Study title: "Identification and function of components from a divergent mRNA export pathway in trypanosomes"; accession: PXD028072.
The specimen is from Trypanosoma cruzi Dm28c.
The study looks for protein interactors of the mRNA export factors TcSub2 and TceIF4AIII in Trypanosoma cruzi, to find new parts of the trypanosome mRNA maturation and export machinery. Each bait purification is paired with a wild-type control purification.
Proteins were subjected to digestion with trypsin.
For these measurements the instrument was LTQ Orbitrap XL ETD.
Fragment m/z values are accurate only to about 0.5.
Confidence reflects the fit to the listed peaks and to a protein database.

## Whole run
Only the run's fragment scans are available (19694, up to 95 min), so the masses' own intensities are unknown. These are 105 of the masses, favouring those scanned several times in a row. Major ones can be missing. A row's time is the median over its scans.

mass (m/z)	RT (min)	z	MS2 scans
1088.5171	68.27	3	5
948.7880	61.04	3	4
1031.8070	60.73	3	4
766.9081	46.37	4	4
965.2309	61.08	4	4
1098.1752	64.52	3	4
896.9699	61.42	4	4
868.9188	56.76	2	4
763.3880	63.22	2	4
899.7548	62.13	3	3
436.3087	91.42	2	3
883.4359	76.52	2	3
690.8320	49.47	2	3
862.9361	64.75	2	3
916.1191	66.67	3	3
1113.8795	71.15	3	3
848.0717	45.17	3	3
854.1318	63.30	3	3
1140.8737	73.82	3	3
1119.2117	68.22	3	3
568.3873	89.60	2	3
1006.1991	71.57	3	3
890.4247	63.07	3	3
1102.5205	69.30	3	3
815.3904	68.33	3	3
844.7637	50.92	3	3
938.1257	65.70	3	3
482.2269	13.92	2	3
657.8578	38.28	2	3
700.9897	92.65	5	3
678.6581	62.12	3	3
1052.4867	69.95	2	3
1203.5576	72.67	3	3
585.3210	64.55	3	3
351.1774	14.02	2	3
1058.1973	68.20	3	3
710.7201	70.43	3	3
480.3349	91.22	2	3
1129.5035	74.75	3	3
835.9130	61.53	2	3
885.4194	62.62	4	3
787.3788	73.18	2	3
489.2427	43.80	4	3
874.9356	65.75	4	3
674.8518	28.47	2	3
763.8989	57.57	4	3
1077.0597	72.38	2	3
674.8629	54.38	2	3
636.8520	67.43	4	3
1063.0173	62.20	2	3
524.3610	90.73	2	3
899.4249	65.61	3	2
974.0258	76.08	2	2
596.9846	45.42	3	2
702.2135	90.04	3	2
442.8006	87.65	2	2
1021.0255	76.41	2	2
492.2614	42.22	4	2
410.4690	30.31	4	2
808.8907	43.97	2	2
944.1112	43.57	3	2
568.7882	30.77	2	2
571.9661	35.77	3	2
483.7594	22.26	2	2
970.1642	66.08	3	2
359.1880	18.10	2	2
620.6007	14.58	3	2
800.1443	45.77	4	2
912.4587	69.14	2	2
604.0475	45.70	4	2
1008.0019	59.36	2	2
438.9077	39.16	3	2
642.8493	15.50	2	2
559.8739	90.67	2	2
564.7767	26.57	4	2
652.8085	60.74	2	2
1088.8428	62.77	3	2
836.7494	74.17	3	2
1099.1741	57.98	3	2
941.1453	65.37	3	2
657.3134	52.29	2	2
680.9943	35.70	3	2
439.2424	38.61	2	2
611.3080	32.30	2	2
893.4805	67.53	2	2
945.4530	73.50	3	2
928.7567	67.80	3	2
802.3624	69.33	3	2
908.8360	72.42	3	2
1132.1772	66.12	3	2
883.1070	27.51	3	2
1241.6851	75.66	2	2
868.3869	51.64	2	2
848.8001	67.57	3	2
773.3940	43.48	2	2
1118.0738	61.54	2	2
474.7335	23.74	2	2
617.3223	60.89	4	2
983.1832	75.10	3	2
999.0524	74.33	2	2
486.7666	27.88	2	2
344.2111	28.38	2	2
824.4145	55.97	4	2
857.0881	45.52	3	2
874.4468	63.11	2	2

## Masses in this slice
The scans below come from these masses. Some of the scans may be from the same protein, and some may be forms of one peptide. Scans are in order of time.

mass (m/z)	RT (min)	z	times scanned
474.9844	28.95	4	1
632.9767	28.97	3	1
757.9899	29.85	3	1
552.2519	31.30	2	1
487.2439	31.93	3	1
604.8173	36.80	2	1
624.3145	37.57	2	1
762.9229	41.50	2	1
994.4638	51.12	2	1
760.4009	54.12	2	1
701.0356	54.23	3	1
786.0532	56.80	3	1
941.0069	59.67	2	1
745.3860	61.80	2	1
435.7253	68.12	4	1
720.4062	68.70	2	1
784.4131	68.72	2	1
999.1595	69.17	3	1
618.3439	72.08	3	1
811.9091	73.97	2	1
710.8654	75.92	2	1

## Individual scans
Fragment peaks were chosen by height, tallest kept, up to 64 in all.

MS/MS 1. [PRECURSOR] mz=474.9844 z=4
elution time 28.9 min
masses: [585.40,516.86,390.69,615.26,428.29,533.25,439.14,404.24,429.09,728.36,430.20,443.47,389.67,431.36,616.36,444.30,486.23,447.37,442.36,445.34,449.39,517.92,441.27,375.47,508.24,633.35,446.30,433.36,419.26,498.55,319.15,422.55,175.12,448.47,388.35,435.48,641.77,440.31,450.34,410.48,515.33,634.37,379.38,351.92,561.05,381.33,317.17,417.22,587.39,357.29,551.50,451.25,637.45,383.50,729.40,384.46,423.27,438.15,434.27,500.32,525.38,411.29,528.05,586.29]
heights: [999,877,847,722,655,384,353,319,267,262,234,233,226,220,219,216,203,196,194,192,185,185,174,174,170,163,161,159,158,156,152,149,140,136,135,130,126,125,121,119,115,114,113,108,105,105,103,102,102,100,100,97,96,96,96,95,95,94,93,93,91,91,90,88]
Best hit: AREEELHDRLDESAAR
How sure: 99%
From: Uncharacterized protein (C4B63_40g109, A0A2V2V6Y9)
Peak identities:
- y10++, 585.40
- y9++, 516.86
- y10+++, 390.69
- b5+, 615.26
- y11+++, 428.29
- y5+, 533.25
- y4+, 404.24
- b6+, 728.36
- b5+ isotope, 616.36
- b4+, 486.23
- b7++, 433.36
- y1+, 175.12
- y3+, 317.17
- b3+, 357.29
- b6+ isotope, 729.40

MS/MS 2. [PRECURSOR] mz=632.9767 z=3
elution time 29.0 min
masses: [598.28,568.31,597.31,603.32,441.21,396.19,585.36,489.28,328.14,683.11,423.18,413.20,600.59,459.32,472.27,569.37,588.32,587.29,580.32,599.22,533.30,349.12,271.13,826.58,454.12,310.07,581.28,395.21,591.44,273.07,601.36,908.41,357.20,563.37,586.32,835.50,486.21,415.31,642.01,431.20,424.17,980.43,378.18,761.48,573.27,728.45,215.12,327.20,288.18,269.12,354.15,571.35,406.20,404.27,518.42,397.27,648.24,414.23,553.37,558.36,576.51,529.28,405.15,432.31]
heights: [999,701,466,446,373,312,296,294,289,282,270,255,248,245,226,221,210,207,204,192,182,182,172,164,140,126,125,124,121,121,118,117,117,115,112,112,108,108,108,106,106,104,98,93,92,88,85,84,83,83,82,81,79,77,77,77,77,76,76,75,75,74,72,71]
The same neutral mass as scan 1, at another charge and at about the same time. The peaks in common include that scan's b3+, b4+, b6+, y4+, y5+ and y10++.
Best hit: AREEELHDRLDESAAR
How sure: 99%
From: Uncharacterized protein (C4B63_40g109, A0A2V2V6Y9)
Peak identities:
- b5-NH3+, 598.28
- b5-H2O+, 597.31
- y10++, 585.36
- b11++, 683.11
- y8++, 459.32
- b5-NH3+ isotope, 599.22
- y5+, 533.30
- b14++ or y14-H2O++, 826.58
- b3+, 357.20
- y14++, 835.50
- b4+, 486.21
- y11++, 642.01
- b8+, 980.43
- y7+, 761.48
- b6+, 728.45
- y4+, 404.27
- y6+, 648.24
- y10-H2O++, 576.51

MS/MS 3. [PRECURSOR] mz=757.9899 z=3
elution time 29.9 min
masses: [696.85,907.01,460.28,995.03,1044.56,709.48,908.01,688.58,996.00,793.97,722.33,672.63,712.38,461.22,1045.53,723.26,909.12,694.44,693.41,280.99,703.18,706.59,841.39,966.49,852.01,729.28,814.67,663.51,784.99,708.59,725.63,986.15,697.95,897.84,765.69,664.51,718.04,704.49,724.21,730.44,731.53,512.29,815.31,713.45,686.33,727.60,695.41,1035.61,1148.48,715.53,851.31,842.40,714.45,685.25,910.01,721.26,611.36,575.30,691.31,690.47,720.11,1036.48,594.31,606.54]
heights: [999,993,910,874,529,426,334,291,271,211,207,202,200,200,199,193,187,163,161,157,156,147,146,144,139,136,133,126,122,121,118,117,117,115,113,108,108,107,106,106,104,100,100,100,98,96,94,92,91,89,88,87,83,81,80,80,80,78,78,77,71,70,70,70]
Best hit: ALVGDDDAGDRC[Carbamidomethyl]ADHEDPSTR
How sure: 99%
From: Uncharacterized protein (C4B63_40g109, A0A2V2V6Y9)
Peak identities:
- y19+++, 696.85
- b17++, 907.01
- y4+, 460.28
- y18++, 995.03
- y19++, 1044.56
- y14++, 793.97
- y11++, 672.63
- y4+ isotope, 461.22
- y7+, 841.39
- y17++, 966.49
- b15++ or y14-H2O++, 784.99
- y6+, 704.49
- b7+, 686.33
- y15++, 851.31
- y7+ isotope, 842.40
- y5+, 575.30
- y10++, 594.31
- y16+++, 606.54

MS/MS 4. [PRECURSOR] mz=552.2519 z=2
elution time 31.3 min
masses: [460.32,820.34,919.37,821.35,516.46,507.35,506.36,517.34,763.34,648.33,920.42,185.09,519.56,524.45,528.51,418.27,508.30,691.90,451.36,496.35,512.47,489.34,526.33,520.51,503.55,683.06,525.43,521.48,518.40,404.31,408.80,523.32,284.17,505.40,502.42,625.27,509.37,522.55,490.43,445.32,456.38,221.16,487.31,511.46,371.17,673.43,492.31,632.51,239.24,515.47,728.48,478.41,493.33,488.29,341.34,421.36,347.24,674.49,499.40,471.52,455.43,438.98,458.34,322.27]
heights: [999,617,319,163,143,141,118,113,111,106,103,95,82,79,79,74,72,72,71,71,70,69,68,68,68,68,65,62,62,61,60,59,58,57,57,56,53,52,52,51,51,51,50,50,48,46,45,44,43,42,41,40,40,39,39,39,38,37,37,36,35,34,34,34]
Best hit: ALVGDDDAGDR
How sure: 99%
From: Uncharacterized protein (C4B63_40g109, A0A2V2V6Y9)
Peak identities:
- y9++, 460.32
- y8+, 820.34
- y9+, 919.37
- y8+ isotope, 821.35
- y7+, 763.34
- y6+, 648.33
- y9+ isotope, 920.42
- b2+, 185.09
- y4+, 418.27
- b3+, 284.17
- b5+, 456.38
- b4+, 341.34
- y3+, 347.24

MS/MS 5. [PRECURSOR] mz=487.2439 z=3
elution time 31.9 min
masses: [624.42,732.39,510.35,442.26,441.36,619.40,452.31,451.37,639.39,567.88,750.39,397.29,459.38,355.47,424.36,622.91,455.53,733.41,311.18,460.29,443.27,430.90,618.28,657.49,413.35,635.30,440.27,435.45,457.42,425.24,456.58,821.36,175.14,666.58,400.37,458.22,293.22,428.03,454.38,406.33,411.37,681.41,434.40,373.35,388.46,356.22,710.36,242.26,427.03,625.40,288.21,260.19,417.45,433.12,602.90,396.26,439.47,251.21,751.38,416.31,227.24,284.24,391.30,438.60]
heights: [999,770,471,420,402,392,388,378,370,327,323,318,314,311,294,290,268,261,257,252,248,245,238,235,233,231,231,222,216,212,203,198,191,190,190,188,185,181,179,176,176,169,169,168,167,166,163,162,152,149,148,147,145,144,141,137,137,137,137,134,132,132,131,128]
Best hit: FRSEDDAELIHK
How sure: 99%
From: Uncharacterized protein (TCDM_14147, V5AVE3)
Peak identities:
- y4+, 510.35
- y5+, 639.39
- b6+, 750.39
- y3+, 397.29
- b5-NH3+, 618.28
- y7++, 413.35
- b5+, 635.30
- b7+, 821.36
- b7++, 411.37
- y6+, 710.36
- b6+ isotope, 751.38
- y2+, 284.24
- b3+, 391.30

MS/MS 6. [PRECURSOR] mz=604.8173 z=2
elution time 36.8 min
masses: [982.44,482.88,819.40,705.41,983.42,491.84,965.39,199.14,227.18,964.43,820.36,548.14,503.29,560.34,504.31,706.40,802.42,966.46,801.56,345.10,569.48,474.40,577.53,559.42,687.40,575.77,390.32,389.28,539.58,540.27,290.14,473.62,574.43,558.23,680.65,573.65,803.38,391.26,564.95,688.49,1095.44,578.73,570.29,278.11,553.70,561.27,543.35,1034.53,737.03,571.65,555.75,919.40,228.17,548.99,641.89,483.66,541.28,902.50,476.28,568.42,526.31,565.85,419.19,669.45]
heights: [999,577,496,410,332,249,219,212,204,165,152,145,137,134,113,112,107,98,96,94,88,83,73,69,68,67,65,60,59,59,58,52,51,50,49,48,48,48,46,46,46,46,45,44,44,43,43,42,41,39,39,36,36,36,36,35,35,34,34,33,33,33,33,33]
Best hit: ILYNTTNVDR
How sure: 99%
From: Uncharacterized protein (TCDM_14147, V5AVE3)
Peak identities:
- y8+, 982.44
- y8-H2O++, 482.88
- y7+, 819.40
- y6+, 705.41
- y8+ isotope, 983.42
- y8++, 491.84
- y8-NH3+, 965.39
- a2+, 199.14
- b2+, 227.18
- y8-H2O+, 964.43
- y9++, 548.14
- y4+, 503.29
- b4+, 504.31
- b6+, 706.40
- b7-H2O+ or y7-NH3+, 802.42
- y8-NH3+ isotope, 966.46
- y6-H2O+, 687.40
- b3+, 390.32
- y3+, 389.28
- y2+, 290.14
- b9+, 1034.53
- b8+, 919.40
- b8-NH3+, 902.50
- a4+, 476.28

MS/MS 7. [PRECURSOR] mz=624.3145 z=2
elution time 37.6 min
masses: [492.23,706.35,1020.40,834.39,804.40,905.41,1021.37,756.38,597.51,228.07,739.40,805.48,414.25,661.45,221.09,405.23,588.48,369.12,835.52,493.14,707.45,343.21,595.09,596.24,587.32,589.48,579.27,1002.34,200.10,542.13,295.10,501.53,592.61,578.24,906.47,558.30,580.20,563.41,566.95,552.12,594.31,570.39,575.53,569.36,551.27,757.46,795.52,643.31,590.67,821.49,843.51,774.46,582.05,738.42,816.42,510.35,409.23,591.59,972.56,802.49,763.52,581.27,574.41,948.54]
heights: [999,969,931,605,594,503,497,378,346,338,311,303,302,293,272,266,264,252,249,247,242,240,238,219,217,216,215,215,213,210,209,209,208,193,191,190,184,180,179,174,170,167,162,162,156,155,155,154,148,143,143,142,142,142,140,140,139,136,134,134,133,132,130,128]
Best hit: NLDAQTLSTER
How sure: 50%
Not ruled out: NIDAQTLSTER 50%
Mass alone cannot separate the I and L versions.
From: Uncharacterized protein (TCDM_08769, V5BG29)
Peak identities (first sequence):
- y4+, 492.23
- y6+, 706.35
- y9+, 1020.40
- y7+, 834.39
- y8+, 905.41
- y9+ isotope, 1021.37
- b7+, 756.38
- b2+, 228.07
- b4+, 414.25
- y3+, 405.23
- y7+ isotope, 835.52
- y4+ isotope, 493.14
- y6+ isotope, 707.45
- b3+, 343.21
- y5-H2O+, 587.32
- a2+, 200.10
- y8+ isotope, 906.47
- b7+ isotope, 757.46
- b6+, 643.31
- b8+, 843.51
- b7-H2O+, 738.42
- y7-H2O+, 816.42

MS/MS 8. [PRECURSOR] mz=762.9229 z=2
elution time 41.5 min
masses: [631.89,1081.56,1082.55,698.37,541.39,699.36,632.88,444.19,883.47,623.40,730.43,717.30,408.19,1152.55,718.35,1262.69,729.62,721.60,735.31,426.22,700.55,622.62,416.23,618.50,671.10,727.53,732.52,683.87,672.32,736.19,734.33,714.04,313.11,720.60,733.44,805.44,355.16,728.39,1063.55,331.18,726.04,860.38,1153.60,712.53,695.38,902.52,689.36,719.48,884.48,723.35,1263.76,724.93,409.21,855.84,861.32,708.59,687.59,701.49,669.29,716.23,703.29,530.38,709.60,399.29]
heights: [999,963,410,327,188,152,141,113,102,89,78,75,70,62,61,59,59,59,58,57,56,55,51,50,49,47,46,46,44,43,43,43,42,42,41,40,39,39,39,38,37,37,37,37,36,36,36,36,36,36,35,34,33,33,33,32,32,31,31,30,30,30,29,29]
Best hit: IASTAPTPNAAALAAGK
How sure: 90%
From: TRAF3-interacting protein 1 (TCDM_04223, V5BRF6)
Peak identities:
- y12+, 1081.56
- y12+ isotope, 1082.55
- b6+ or y12++, 541.39
- b5+, 444.19
- y10+, 883.47
- y13+, 1152.55
- b5-H2O+, 426.22
- a5+, 416.23
- b4-H2O+, 355.16
- y12-H2O+, 1063.55
- y13+ isotope, 1153.60
- y10+ isotope, 884.48
- y6+, 530.38

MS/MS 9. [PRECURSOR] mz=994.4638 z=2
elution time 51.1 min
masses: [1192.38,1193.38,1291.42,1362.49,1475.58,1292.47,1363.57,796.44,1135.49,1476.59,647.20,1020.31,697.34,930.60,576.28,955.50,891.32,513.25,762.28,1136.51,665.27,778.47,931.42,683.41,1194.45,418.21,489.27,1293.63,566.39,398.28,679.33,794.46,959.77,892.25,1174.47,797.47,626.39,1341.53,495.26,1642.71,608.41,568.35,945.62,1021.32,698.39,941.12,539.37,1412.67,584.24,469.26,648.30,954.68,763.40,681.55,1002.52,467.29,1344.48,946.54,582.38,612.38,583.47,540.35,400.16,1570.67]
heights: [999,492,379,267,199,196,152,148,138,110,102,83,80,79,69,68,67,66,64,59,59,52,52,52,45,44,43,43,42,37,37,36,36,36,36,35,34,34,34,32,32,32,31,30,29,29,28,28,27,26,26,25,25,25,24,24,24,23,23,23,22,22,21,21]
Best hit: ALDGGVLAVGDEEDASAAGDR
How sure: 99%
From: Uncharacterized protein (C4B63_40g109, A0A2V2V6Y9)
Peak identities:
- y12+, 1192.38
- y12+ isotope, 1193.38
- y13+, 1291.42
- y14+, 1362.49
- y15+, 1475.58
- y13+ isotope, 1292.47
- y14+ isotope, 1363.57
- b9+, 796.44
- y11+, 1135.49
- y15+ isotope, 1476.59
- y7+, 647.20
- y10+, 1020.31
- b8+, 697.34
- y6+, 576.28
- y9+, 891.32
- b6+, 513.25
- y8+, 762.28
- y11+ isotope, 1136.51
- b9-H2O+, 778.47
- y4+, 418.21
- y5+, 489.27
- b8-H2O+, 679.33
- y9+ isotope, 892.25
- y12-H2O+, 1174.47
- b9+ isotope, 797.47
- b7+, 626.39
- b14+, 1341.53
- b6-H2O+, 495.26
- b7-H2O+, 608.41
- y11++, 568.35
- y10+ isotope, 1021.32
- b8+ isotope, 698.39
- b15+, 1412.67
- y7+ isotope, 648.30
- y8+ isotope, 763.40
- y14-H2O+, 1344.48
- y4-H2O+, 400.16
- b17+, 1570.67

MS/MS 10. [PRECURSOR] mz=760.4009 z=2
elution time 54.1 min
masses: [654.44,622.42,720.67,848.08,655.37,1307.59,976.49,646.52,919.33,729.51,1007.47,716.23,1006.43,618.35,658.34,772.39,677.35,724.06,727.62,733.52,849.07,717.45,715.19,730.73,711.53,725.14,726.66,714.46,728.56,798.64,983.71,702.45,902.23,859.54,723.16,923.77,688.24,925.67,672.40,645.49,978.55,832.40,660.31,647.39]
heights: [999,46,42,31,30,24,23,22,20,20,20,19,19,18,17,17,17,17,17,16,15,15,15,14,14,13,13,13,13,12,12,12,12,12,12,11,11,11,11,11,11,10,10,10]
Best hit: VIPGFM[Oxidation]IQGGDITR
How sure: 90%
From: Peptidyl-prolyl cis-trans isomerase (TCDM_10703, V5B2A0)
Peak identities:
- y12++, 654.44
- y12+, 1307.59

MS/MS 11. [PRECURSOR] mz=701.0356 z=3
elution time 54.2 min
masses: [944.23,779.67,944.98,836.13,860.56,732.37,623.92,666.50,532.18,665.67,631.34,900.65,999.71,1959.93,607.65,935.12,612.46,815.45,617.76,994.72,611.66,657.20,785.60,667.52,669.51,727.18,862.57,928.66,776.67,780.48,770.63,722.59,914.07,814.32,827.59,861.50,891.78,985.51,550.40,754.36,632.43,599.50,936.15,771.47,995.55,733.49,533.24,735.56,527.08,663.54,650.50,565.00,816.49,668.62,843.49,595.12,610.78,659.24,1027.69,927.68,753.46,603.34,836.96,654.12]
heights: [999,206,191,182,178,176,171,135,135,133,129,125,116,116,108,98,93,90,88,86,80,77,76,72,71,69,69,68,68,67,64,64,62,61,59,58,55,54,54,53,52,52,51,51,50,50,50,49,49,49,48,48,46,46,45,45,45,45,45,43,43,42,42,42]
Best hit: LTSELNIGHYLQTVNAAEK
How sure: 99%
From: Uncharacterized protein (TCDM_14147, V5AVE3)
Peak identities:
- y17++, 944.23
- y14++, 779.67
- y15++, 836.13
- y8+, 860.56
- y7+, 732.37
- y17-H2O+++, 623.92
- y5+, 532.18
- y12++, 665.67
- y6+, 631.34
- y16++, 900.65
- y17-H2O++, 935.12
- b11-H2O++, 612.46
- y18++, 994.72
- b14++, 785.60
- y13++, 722.59
- y8+ isotope, 861.50
- y18-H2O++, 985.51
- b7-NH3+, 754.36
- y6+ isotope, 632.43
- y7+ isotope, 733.49
- y5+ isotope, 533.24
- y18+++, 663.54
- b10++, 565.00
- y8-NH3+, 843.49
- b7-H2O+, 753.46

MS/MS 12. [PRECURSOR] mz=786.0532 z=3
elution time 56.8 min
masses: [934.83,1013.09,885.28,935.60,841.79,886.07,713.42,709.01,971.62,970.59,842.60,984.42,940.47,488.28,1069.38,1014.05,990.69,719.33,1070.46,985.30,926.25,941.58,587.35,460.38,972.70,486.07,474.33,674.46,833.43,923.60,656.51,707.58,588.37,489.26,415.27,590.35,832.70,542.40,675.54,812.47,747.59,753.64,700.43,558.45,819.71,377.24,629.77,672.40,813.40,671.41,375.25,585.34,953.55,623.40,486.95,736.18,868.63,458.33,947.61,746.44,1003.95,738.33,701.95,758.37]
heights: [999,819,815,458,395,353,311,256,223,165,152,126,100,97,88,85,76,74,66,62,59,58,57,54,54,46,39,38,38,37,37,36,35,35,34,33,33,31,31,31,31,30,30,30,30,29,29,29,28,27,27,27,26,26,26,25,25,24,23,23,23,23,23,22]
Best hit: IMGLPSNVQPDQEDIENVTTR
How sure: 90%
From: Uncharacterized protein (TCDM_14147, V5AVE3)
Peak identities:
- b7+, 713.42
- y12++, 709.01
- y17++, 971.62
- b9+, 940.47
- y6+, 719.33
- b9+ isotope, 941.58
- b4+, 415.27
- y5+, 590.35
- b8+, 812.47
- y3+, 377.24

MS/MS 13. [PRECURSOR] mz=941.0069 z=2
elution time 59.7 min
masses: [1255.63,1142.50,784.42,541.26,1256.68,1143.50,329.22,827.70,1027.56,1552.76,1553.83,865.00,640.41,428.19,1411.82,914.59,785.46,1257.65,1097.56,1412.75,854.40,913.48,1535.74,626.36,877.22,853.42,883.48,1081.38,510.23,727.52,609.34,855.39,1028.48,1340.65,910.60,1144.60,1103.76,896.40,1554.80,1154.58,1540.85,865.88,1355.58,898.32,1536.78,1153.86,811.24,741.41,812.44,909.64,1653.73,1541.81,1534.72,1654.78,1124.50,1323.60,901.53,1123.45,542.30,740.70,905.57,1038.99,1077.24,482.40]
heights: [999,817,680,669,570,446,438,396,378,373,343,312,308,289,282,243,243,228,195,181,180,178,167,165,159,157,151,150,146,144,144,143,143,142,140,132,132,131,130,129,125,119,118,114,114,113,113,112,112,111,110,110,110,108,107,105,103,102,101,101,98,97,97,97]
Best hit: VQLEGVLDNEGSVLVGPR
How sure: 99%
From: SURF1-like protein (TCDM_07735, V5BIC3)
Peak identities:
- y12+, 1255.63
- y11+, 1142.50
- y8+, 784.42
- y5+, 541.26
- y12+ isotope, 1256.68
- y11+ isotope, 1143.50
- y3+, 329.22
- y16++, 827.70
- y10+, 1027.56
- b15+, 1552.76
- b15+ isotope, 1553.83
- y6+, 640.41
- y4+, 428.19
- y14+, 1411.82
- y8+ isotope, 785.46
- b10+, 1097.56
- y14+ isotope, 1412.75
- b8+, 854.40
- y9+, 913.48
- b15-NH3+, 1535.74
- b6+, 626.36
- b5-NH3+, 510.23
- y7+, 727.52
- b6-NH3+, 609.34
- y10+ isotope, 1028.48
- b13+, 1340.65
- b11+, 1154.58
- y15+, 1540.85
- b15-NH3+ isotope, 1536.78
- y16+, 1653.73
- y15+ isotope, 1541.81
- b15-H2O+, 1534.72
- y16+ isotope, 1654.78
- y11-H2O+, 1124.50
- b13-NH3+, 1323.60
- y5+ isotope, 542.30

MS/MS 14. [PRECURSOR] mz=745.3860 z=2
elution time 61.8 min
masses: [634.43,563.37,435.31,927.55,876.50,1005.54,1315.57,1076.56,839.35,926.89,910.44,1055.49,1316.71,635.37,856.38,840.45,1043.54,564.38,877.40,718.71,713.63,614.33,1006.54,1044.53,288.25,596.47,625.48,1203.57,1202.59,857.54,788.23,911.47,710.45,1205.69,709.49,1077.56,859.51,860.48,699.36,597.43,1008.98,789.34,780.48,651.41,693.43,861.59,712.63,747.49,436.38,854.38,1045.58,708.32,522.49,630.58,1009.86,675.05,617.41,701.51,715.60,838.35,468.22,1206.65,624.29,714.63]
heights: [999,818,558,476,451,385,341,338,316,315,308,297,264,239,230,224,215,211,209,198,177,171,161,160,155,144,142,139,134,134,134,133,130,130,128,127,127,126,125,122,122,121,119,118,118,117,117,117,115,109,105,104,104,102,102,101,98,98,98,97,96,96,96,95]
Best hit: GNLEAEELAQFIR
How sure: 99%
From: Uncharacterized protein (TCDM_08769, V5BG29)
Peak identities:
- y5+, 634.43
- y4+, 563.37
- y3+, 435.31
- b9+, 927.55
- y7+, 876.50
- y8+, 1005.54
- b12+, 1315.57
- y9+, 1076.56
- b9-NH3+, 910.44
- b10+, 1055.49
- b12+ isotope, 1316.71
- y5+ isotope, 635.37
- b8+, 856.38
- y4+ isotope, 564.38
- y7+ isotope, 877.40
- b6+, 614.33
- y8+ isotope, 1006.54
- y2+, 288.25
- b11+, 1202.59
- b8+ isotope, 857.54
- b9-NH3+ isotope, 911.47
- y10+, 1205.69
- y9+ isotope, 1077.56
- y7-NH3+, 859.51
- y6+, 747.49
- y3+ isotope, 436.38
- y5-NH3+, 617.41
- b8-H2O+, 838.35
- b5-NH3+, 468.22
- y10+ isotope, 1206.65

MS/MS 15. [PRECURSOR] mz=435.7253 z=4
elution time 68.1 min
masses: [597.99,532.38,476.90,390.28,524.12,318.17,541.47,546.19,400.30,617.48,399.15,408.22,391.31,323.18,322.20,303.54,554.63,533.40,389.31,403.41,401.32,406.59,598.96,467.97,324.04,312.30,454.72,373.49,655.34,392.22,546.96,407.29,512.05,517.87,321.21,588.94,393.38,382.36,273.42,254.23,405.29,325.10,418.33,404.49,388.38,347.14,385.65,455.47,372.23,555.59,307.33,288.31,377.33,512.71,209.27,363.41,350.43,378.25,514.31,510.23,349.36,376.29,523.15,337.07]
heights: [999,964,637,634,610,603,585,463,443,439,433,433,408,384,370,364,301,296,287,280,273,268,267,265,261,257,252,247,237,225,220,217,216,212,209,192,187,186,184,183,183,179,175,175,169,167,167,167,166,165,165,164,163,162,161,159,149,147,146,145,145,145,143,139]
Best hit: not identified

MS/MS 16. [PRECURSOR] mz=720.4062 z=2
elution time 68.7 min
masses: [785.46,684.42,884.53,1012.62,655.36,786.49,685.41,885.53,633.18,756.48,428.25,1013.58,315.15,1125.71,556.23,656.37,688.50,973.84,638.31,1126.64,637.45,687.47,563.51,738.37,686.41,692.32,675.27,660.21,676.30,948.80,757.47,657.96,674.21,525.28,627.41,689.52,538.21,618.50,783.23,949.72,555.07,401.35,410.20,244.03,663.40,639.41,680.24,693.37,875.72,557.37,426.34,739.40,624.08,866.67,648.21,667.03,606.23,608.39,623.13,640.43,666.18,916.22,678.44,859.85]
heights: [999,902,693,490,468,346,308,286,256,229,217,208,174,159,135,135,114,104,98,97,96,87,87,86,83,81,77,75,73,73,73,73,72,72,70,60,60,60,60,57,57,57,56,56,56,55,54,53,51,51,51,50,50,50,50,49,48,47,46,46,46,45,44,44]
Best hit: DAGALQVTPWLLR
How sure: 99%
From: Dynein axonemal intermediate chain 4 (TCDM_07165, V5BJK6)
Peak identities:
- y6+, 785.46
- y5+, 684.42
- y7+, 884.53
- y8+, 1012.62
- b7+, 655.36
- y6+ isotope, 786.49
- y5+ isotope, 685.41
- y7+ isotope, 885.53
- b8+, 756.48
- b5+, 428.25
- y8+ isotope, 1013.58
- b4+, 315.15
- y9+, 1125.71
- b6+, 556.23
- b7+ isotope, 656.37
- b7-NH3+, 638.31
- y9+ isotope, 1126.64
- b7-H2O+, 637.45
- y9++, 563.51
- b8-H2O+, 738.37
- b8+ isotope, 757.47
- b6-H2O+, 538.21
- y3+, 401.35
- b5-H2O+, 410.20
- b3+, 244.03
- b6+ isotope, 557.37

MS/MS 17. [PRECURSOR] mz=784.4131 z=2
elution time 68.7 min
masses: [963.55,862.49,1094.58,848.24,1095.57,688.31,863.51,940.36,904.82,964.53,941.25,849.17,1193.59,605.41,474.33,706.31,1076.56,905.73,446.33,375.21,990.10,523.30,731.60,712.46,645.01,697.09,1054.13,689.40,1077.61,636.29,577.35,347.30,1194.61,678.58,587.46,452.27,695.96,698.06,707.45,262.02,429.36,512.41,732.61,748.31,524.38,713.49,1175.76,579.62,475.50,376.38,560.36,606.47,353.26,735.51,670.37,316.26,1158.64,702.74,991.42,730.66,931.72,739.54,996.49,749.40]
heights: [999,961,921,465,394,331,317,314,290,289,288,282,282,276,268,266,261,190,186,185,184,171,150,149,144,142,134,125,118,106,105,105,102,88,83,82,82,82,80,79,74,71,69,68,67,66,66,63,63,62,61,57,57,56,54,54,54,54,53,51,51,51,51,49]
Best hit: GGFLVMTPFEIAGTK
How sure: 90%
From: SURF1-like protein (TCDM_07735, V5BIC3)
Peak identities:
- y9+, 963.55
- y8+, 862.49
- y10+, 1094.58
- y10+ isotope, 1095.57
- b7-H2O+, 688.31
- y8+ isotope, 863.51
- y9+ isotope, 964.53
- y11+, 1193.59
- b6+, 605.41
- b5+, 474.33
- b7+, 706.31
- y10-H2O+, 1076.56
- a5+, 446.33
- b4+, 375.21
- y12-H2O++, 645.01
- b7-H2O+ isotope, 689.40
- y10-H2O+ isotope, 1077.61
- a6+, 577.35
- a4+, 347.30
- y11+ isotope, 1194.61
- b6-H2O+, 587.46
- b7+ isotope, 707.45
- b3+, 262.02
- y7-NH3+, 748.31
- y11-H2O+, 1175.76
- b5+ isotope, 475.50
- b6+ isotope, 606.47

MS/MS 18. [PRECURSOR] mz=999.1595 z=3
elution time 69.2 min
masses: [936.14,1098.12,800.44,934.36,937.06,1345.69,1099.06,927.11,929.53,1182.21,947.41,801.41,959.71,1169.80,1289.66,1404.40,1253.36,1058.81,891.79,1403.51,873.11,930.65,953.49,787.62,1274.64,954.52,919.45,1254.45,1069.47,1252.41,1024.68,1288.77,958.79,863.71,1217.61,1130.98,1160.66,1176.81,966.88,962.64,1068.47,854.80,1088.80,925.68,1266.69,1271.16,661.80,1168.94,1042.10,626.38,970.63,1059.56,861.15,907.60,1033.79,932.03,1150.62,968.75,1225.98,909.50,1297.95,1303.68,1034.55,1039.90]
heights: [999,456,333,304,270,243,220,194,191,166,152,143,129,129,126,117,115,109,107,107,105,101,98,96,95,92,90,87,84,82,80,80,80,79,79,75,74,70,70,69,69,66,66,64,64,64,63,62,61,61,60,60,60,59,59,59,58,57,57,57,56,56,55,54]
Best hit: AQC[Carbamidomethyl]LHGIESALAALGVEESEEPAAAAIMR isolated at M+1
How sure: 99%
From: Uncharacterized protein (C4B63_40g109, A0A2V2V6Y9)
Peak identities:
- b21++, 1098.12
- y8+, 800.44
- y9+, 929.53
- b23++, 1182.21
- y8+ isotope, 801.41
- b25++, 1253.36
- y9+ isotope, 930.65
- b16-H2O++, 787.62
- y12+, 1274.64
- b20-H2O++, 1024.68
- b26++, 1288.77
- b24++, 1217.61
- b18++, 925.68
- b12++, 626.38
- b17++, 861.15
- b8+, 909.50

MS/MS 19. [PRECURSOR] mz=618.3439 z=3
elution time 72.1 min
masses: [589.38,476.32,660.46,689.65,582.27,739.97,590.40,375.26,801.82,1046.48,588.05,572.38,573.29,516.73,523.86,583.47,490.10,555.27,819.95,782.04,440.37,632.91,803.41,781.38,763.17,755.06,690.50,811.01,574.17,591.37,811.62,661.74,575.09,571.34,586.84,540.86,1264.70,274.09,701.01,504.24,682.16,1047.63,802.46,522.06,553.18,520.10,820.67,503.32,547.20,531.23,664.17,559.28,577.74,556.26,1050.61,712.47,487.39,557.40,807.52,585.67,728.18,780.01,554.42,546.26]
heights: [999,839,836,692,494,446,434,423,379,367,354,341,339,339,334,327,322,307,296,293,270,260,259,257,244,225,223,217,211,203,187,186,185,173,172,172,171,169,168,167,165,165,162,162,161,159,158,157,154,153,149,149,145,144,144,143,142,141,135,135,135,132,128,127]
Best hit: TLLAQYIGEGFALTTVR
How sure: 99%
From: SURF1-like protein (TCDM_07735, V5BIC3)
Peak identities:
- y5+, 589.38
- y4+, 476.32
- y6+, 660.46
- b13++, 689.65
- y11++, 582.27
- b14++, 739.97
- y5+ isotope, 590.40
- y3+, 375.26
- b10+, 1046.48
- y5-NH3+, 572.38
- b10++, 523.86
- y15++, 819.95
- b12++, 632.91
- b7+, 803.41
- y5-H2O+, 571.34
- b12+, 1264.70
- y2+, 274.09
- b10+ isotope, 1047.63
- y12++, 664.17
- y10+, 1050.61
- y7+, 807.52
- y13++, 728.18

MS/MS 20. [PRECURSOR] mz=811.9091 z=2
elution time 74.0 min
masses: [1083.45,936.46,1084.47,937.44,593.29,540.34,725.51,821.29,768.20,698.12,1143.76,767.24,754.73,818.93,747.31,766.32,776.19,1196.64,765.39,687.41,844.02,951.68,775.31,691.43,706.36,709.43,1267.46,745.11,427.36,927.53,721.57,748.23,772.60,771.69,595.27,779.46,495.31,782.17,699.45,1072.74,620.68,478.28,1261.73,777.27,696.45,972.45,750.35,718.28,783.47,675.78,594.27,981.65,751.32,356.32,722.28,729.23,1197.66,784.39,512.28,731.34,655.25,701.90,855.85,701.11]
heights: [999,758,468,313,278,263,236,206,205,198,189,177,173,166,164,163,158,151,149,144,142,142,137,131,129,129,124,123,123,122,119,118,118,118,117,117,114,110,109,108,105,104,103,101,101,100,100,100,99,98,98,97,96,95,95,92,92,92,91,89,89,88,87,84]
Best hit: LLEAIFDDIDTMAR
How sure: 99%
From: TRAF3-interacting protein 1 (TCDM_04223, V5BRF6)
Peak identities:
- y9+, 1083.45
- y8+, 936.46
- y9+ isotope, 1084.47
- y8+ isotope, 937.44
- y5+, 593.29
- b5+, 540.34
- y7+, 821.29
- y10+, 1196.64
- b6+, 687.41
- y6+, 706.36
- y11+, 1267.46
- b4+, 427.36
- y4+, 478.28
- y5+ isotope, 594.27
- b3+, 356.32
- y10+ isotope, 1197.66
- a5+, 512.28

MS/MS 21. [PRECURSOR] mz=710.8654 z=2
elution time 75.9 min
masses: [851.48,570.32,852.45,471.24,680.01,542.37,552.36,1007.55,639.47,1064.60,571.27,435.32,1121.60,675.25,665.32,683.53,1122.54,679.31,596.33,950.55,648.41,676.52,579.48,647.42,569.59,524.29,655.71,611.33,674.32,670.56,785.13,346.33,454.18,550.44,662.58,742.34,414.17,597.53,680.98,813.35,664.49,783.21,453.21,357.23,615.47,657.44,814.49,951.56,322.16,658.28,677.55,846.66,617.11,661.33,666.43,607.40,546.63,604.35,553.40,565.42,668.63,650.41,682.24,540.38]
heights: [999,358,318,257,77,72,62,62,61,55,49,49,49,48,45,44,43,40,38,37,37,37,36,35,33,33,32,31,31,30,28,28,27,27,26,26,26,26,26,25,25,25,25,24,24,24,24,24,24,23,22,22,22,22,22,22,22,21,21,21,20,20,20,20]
Best hit: [Acetyl]-TGVGGGVPFGDFLR
How sure: 99%
From: Centrosomal protein POC5 (TCDM_04763, V5BK99)
Peak identities:
- y7+, 851.48
- b7+, 570.32
- y7+ isotope, 852.45
- b6+, 471.24
- a7+, 542.37
- y9+, 1007.55
- y10+, 1064.60
- b7+ isotope, 571.27
- y3+, 435.32
- y11+, 1121.60
- y11+ isotope, 1122.54
- y8+, 950.55
- y4+, 550.44
- b5+, 414.17
- b6-H2O+, 453.21
- b4+, 357.23
- b9+, 814.49
- y8+ isotope, 951.56
- y5+, 607.40

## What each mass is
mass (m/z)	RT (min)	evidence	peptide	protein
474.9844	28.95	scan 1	AREEELHDRLDESAAR	Uncharacterized protein (A0A2V2V6Y9)
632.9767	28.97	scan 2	AREEELHDRLDESAAR	Uncharacterized protein (A0A2V2V6Y9)
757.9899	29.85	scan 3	ALVGDDDAGDRC[Carbamidomethyl]ADHEDPSTR	Uncharacterized protein (A0A2V2V6Y9)
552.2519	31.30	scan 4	ALVGDDDAGDR	Uncharacterized protein (A0A2V2V6Y9)
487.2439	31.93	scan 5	FRSEDDAELIHK	Uncharacterized protein (V5AVE3)
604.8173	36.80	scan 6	ILYNTTNVDR	Uncharacterized protein (V5AVE3)
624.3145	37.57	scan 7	NLDAQTLSTER (I or L uncertain)	Uncharacterized protein (V5BG29)
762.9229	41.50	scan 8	IASTAPTPNAAALAAGK	TRAF3-interacting protein 1 (V5BRF6)
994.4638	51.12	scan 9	ALDGGVLAVGDEEDASAAGDR	Uncharacterized protein (A0A2V2V6Y9)
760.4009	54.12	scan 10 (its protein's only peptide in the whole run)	VIPGFM[Oxidation]IQGGDITR	Peptidyl-prolyl cis-trans isomerase (V5B2A0) (rests on one peptide)
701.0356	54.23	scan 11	LTSELNIGHYLQTVNAAEK	Uncharacterized protein (V5AVE3)
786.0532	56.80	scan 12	IMGLPSNVQPDQEDIENVTTR	Uncharacterized protein (V5AVE3)
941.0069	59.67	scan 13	VQLEGVLDNEGSVLVGPR	SURF1-like protein (V5BIC3)
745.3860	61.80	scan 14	GNLEAEELAQFIR	Uncharacterized protein (V5BG29)
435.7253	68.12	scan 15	unlabelled	-
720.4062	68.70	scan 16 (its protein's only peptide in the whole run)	DAGALQVTPWLLR	Dynein axonemal intermediate chain 4 (V5BJK6) (rests on one peptide)
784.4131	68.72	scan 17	GGFLVMTPFEIAGTK	SURF1-like protein (V5BIC3)
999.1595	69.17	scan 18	AQC[Carbamidomethyl]LHGIESALAALGVEESEEPAAAAIMR isolated at M+1	Uncharacterized protein (A0A2V2V6Y9)
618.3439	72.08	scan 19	TLLAQYIGEGFALTTVR	SURF1-like protein (V5BIC3)
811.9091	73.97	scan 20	LLEAIFDDIDTMAR	TRAF3-interacting protein 1 (V5BRF6)
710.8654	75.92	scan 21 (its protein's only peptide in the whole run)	[Acetyl]-TGVGGGVPFGDFLR	Centrosomal protein POC5 (V5BK99) (rests on one peptide)

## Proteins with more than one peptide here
- Scans 1, 2, 3, 4, 9 and 18: 5 peptides of Uncharacterized protein (C4B63_40g109, A0A2V2V6Y9). These scans cover residues 40-89, 96-111 and 132-152 of its 3896 residues.
- Scans 5, 6, 11 and 12: 4 peptides of Uncharacterized protein (TCDM_14147, V5AVE3). These scans cover residues 10-19, 110-128 and 146-178 of its 192 residues.
- Scans 7 and 14: 2 peptides of Uncharacterized protein (TCDM_08769, V5BG29). These scans cover residues 124-136 and 190-200 of its 335 residues.
- Scans 8 and 20: 2 peptides of TRAF3-interacting protein 1 (TCDM_04223, V5BRF6). These scans cover residues 308-324 and 476-489 of its 566 residues.
- Scans 13, 17 and 19: 3 peptides of SURF1-like protein (TCDM_07735, V5BIC3). These scans cover residues 64-81, 97-111 and 130-146 of its 333 residues.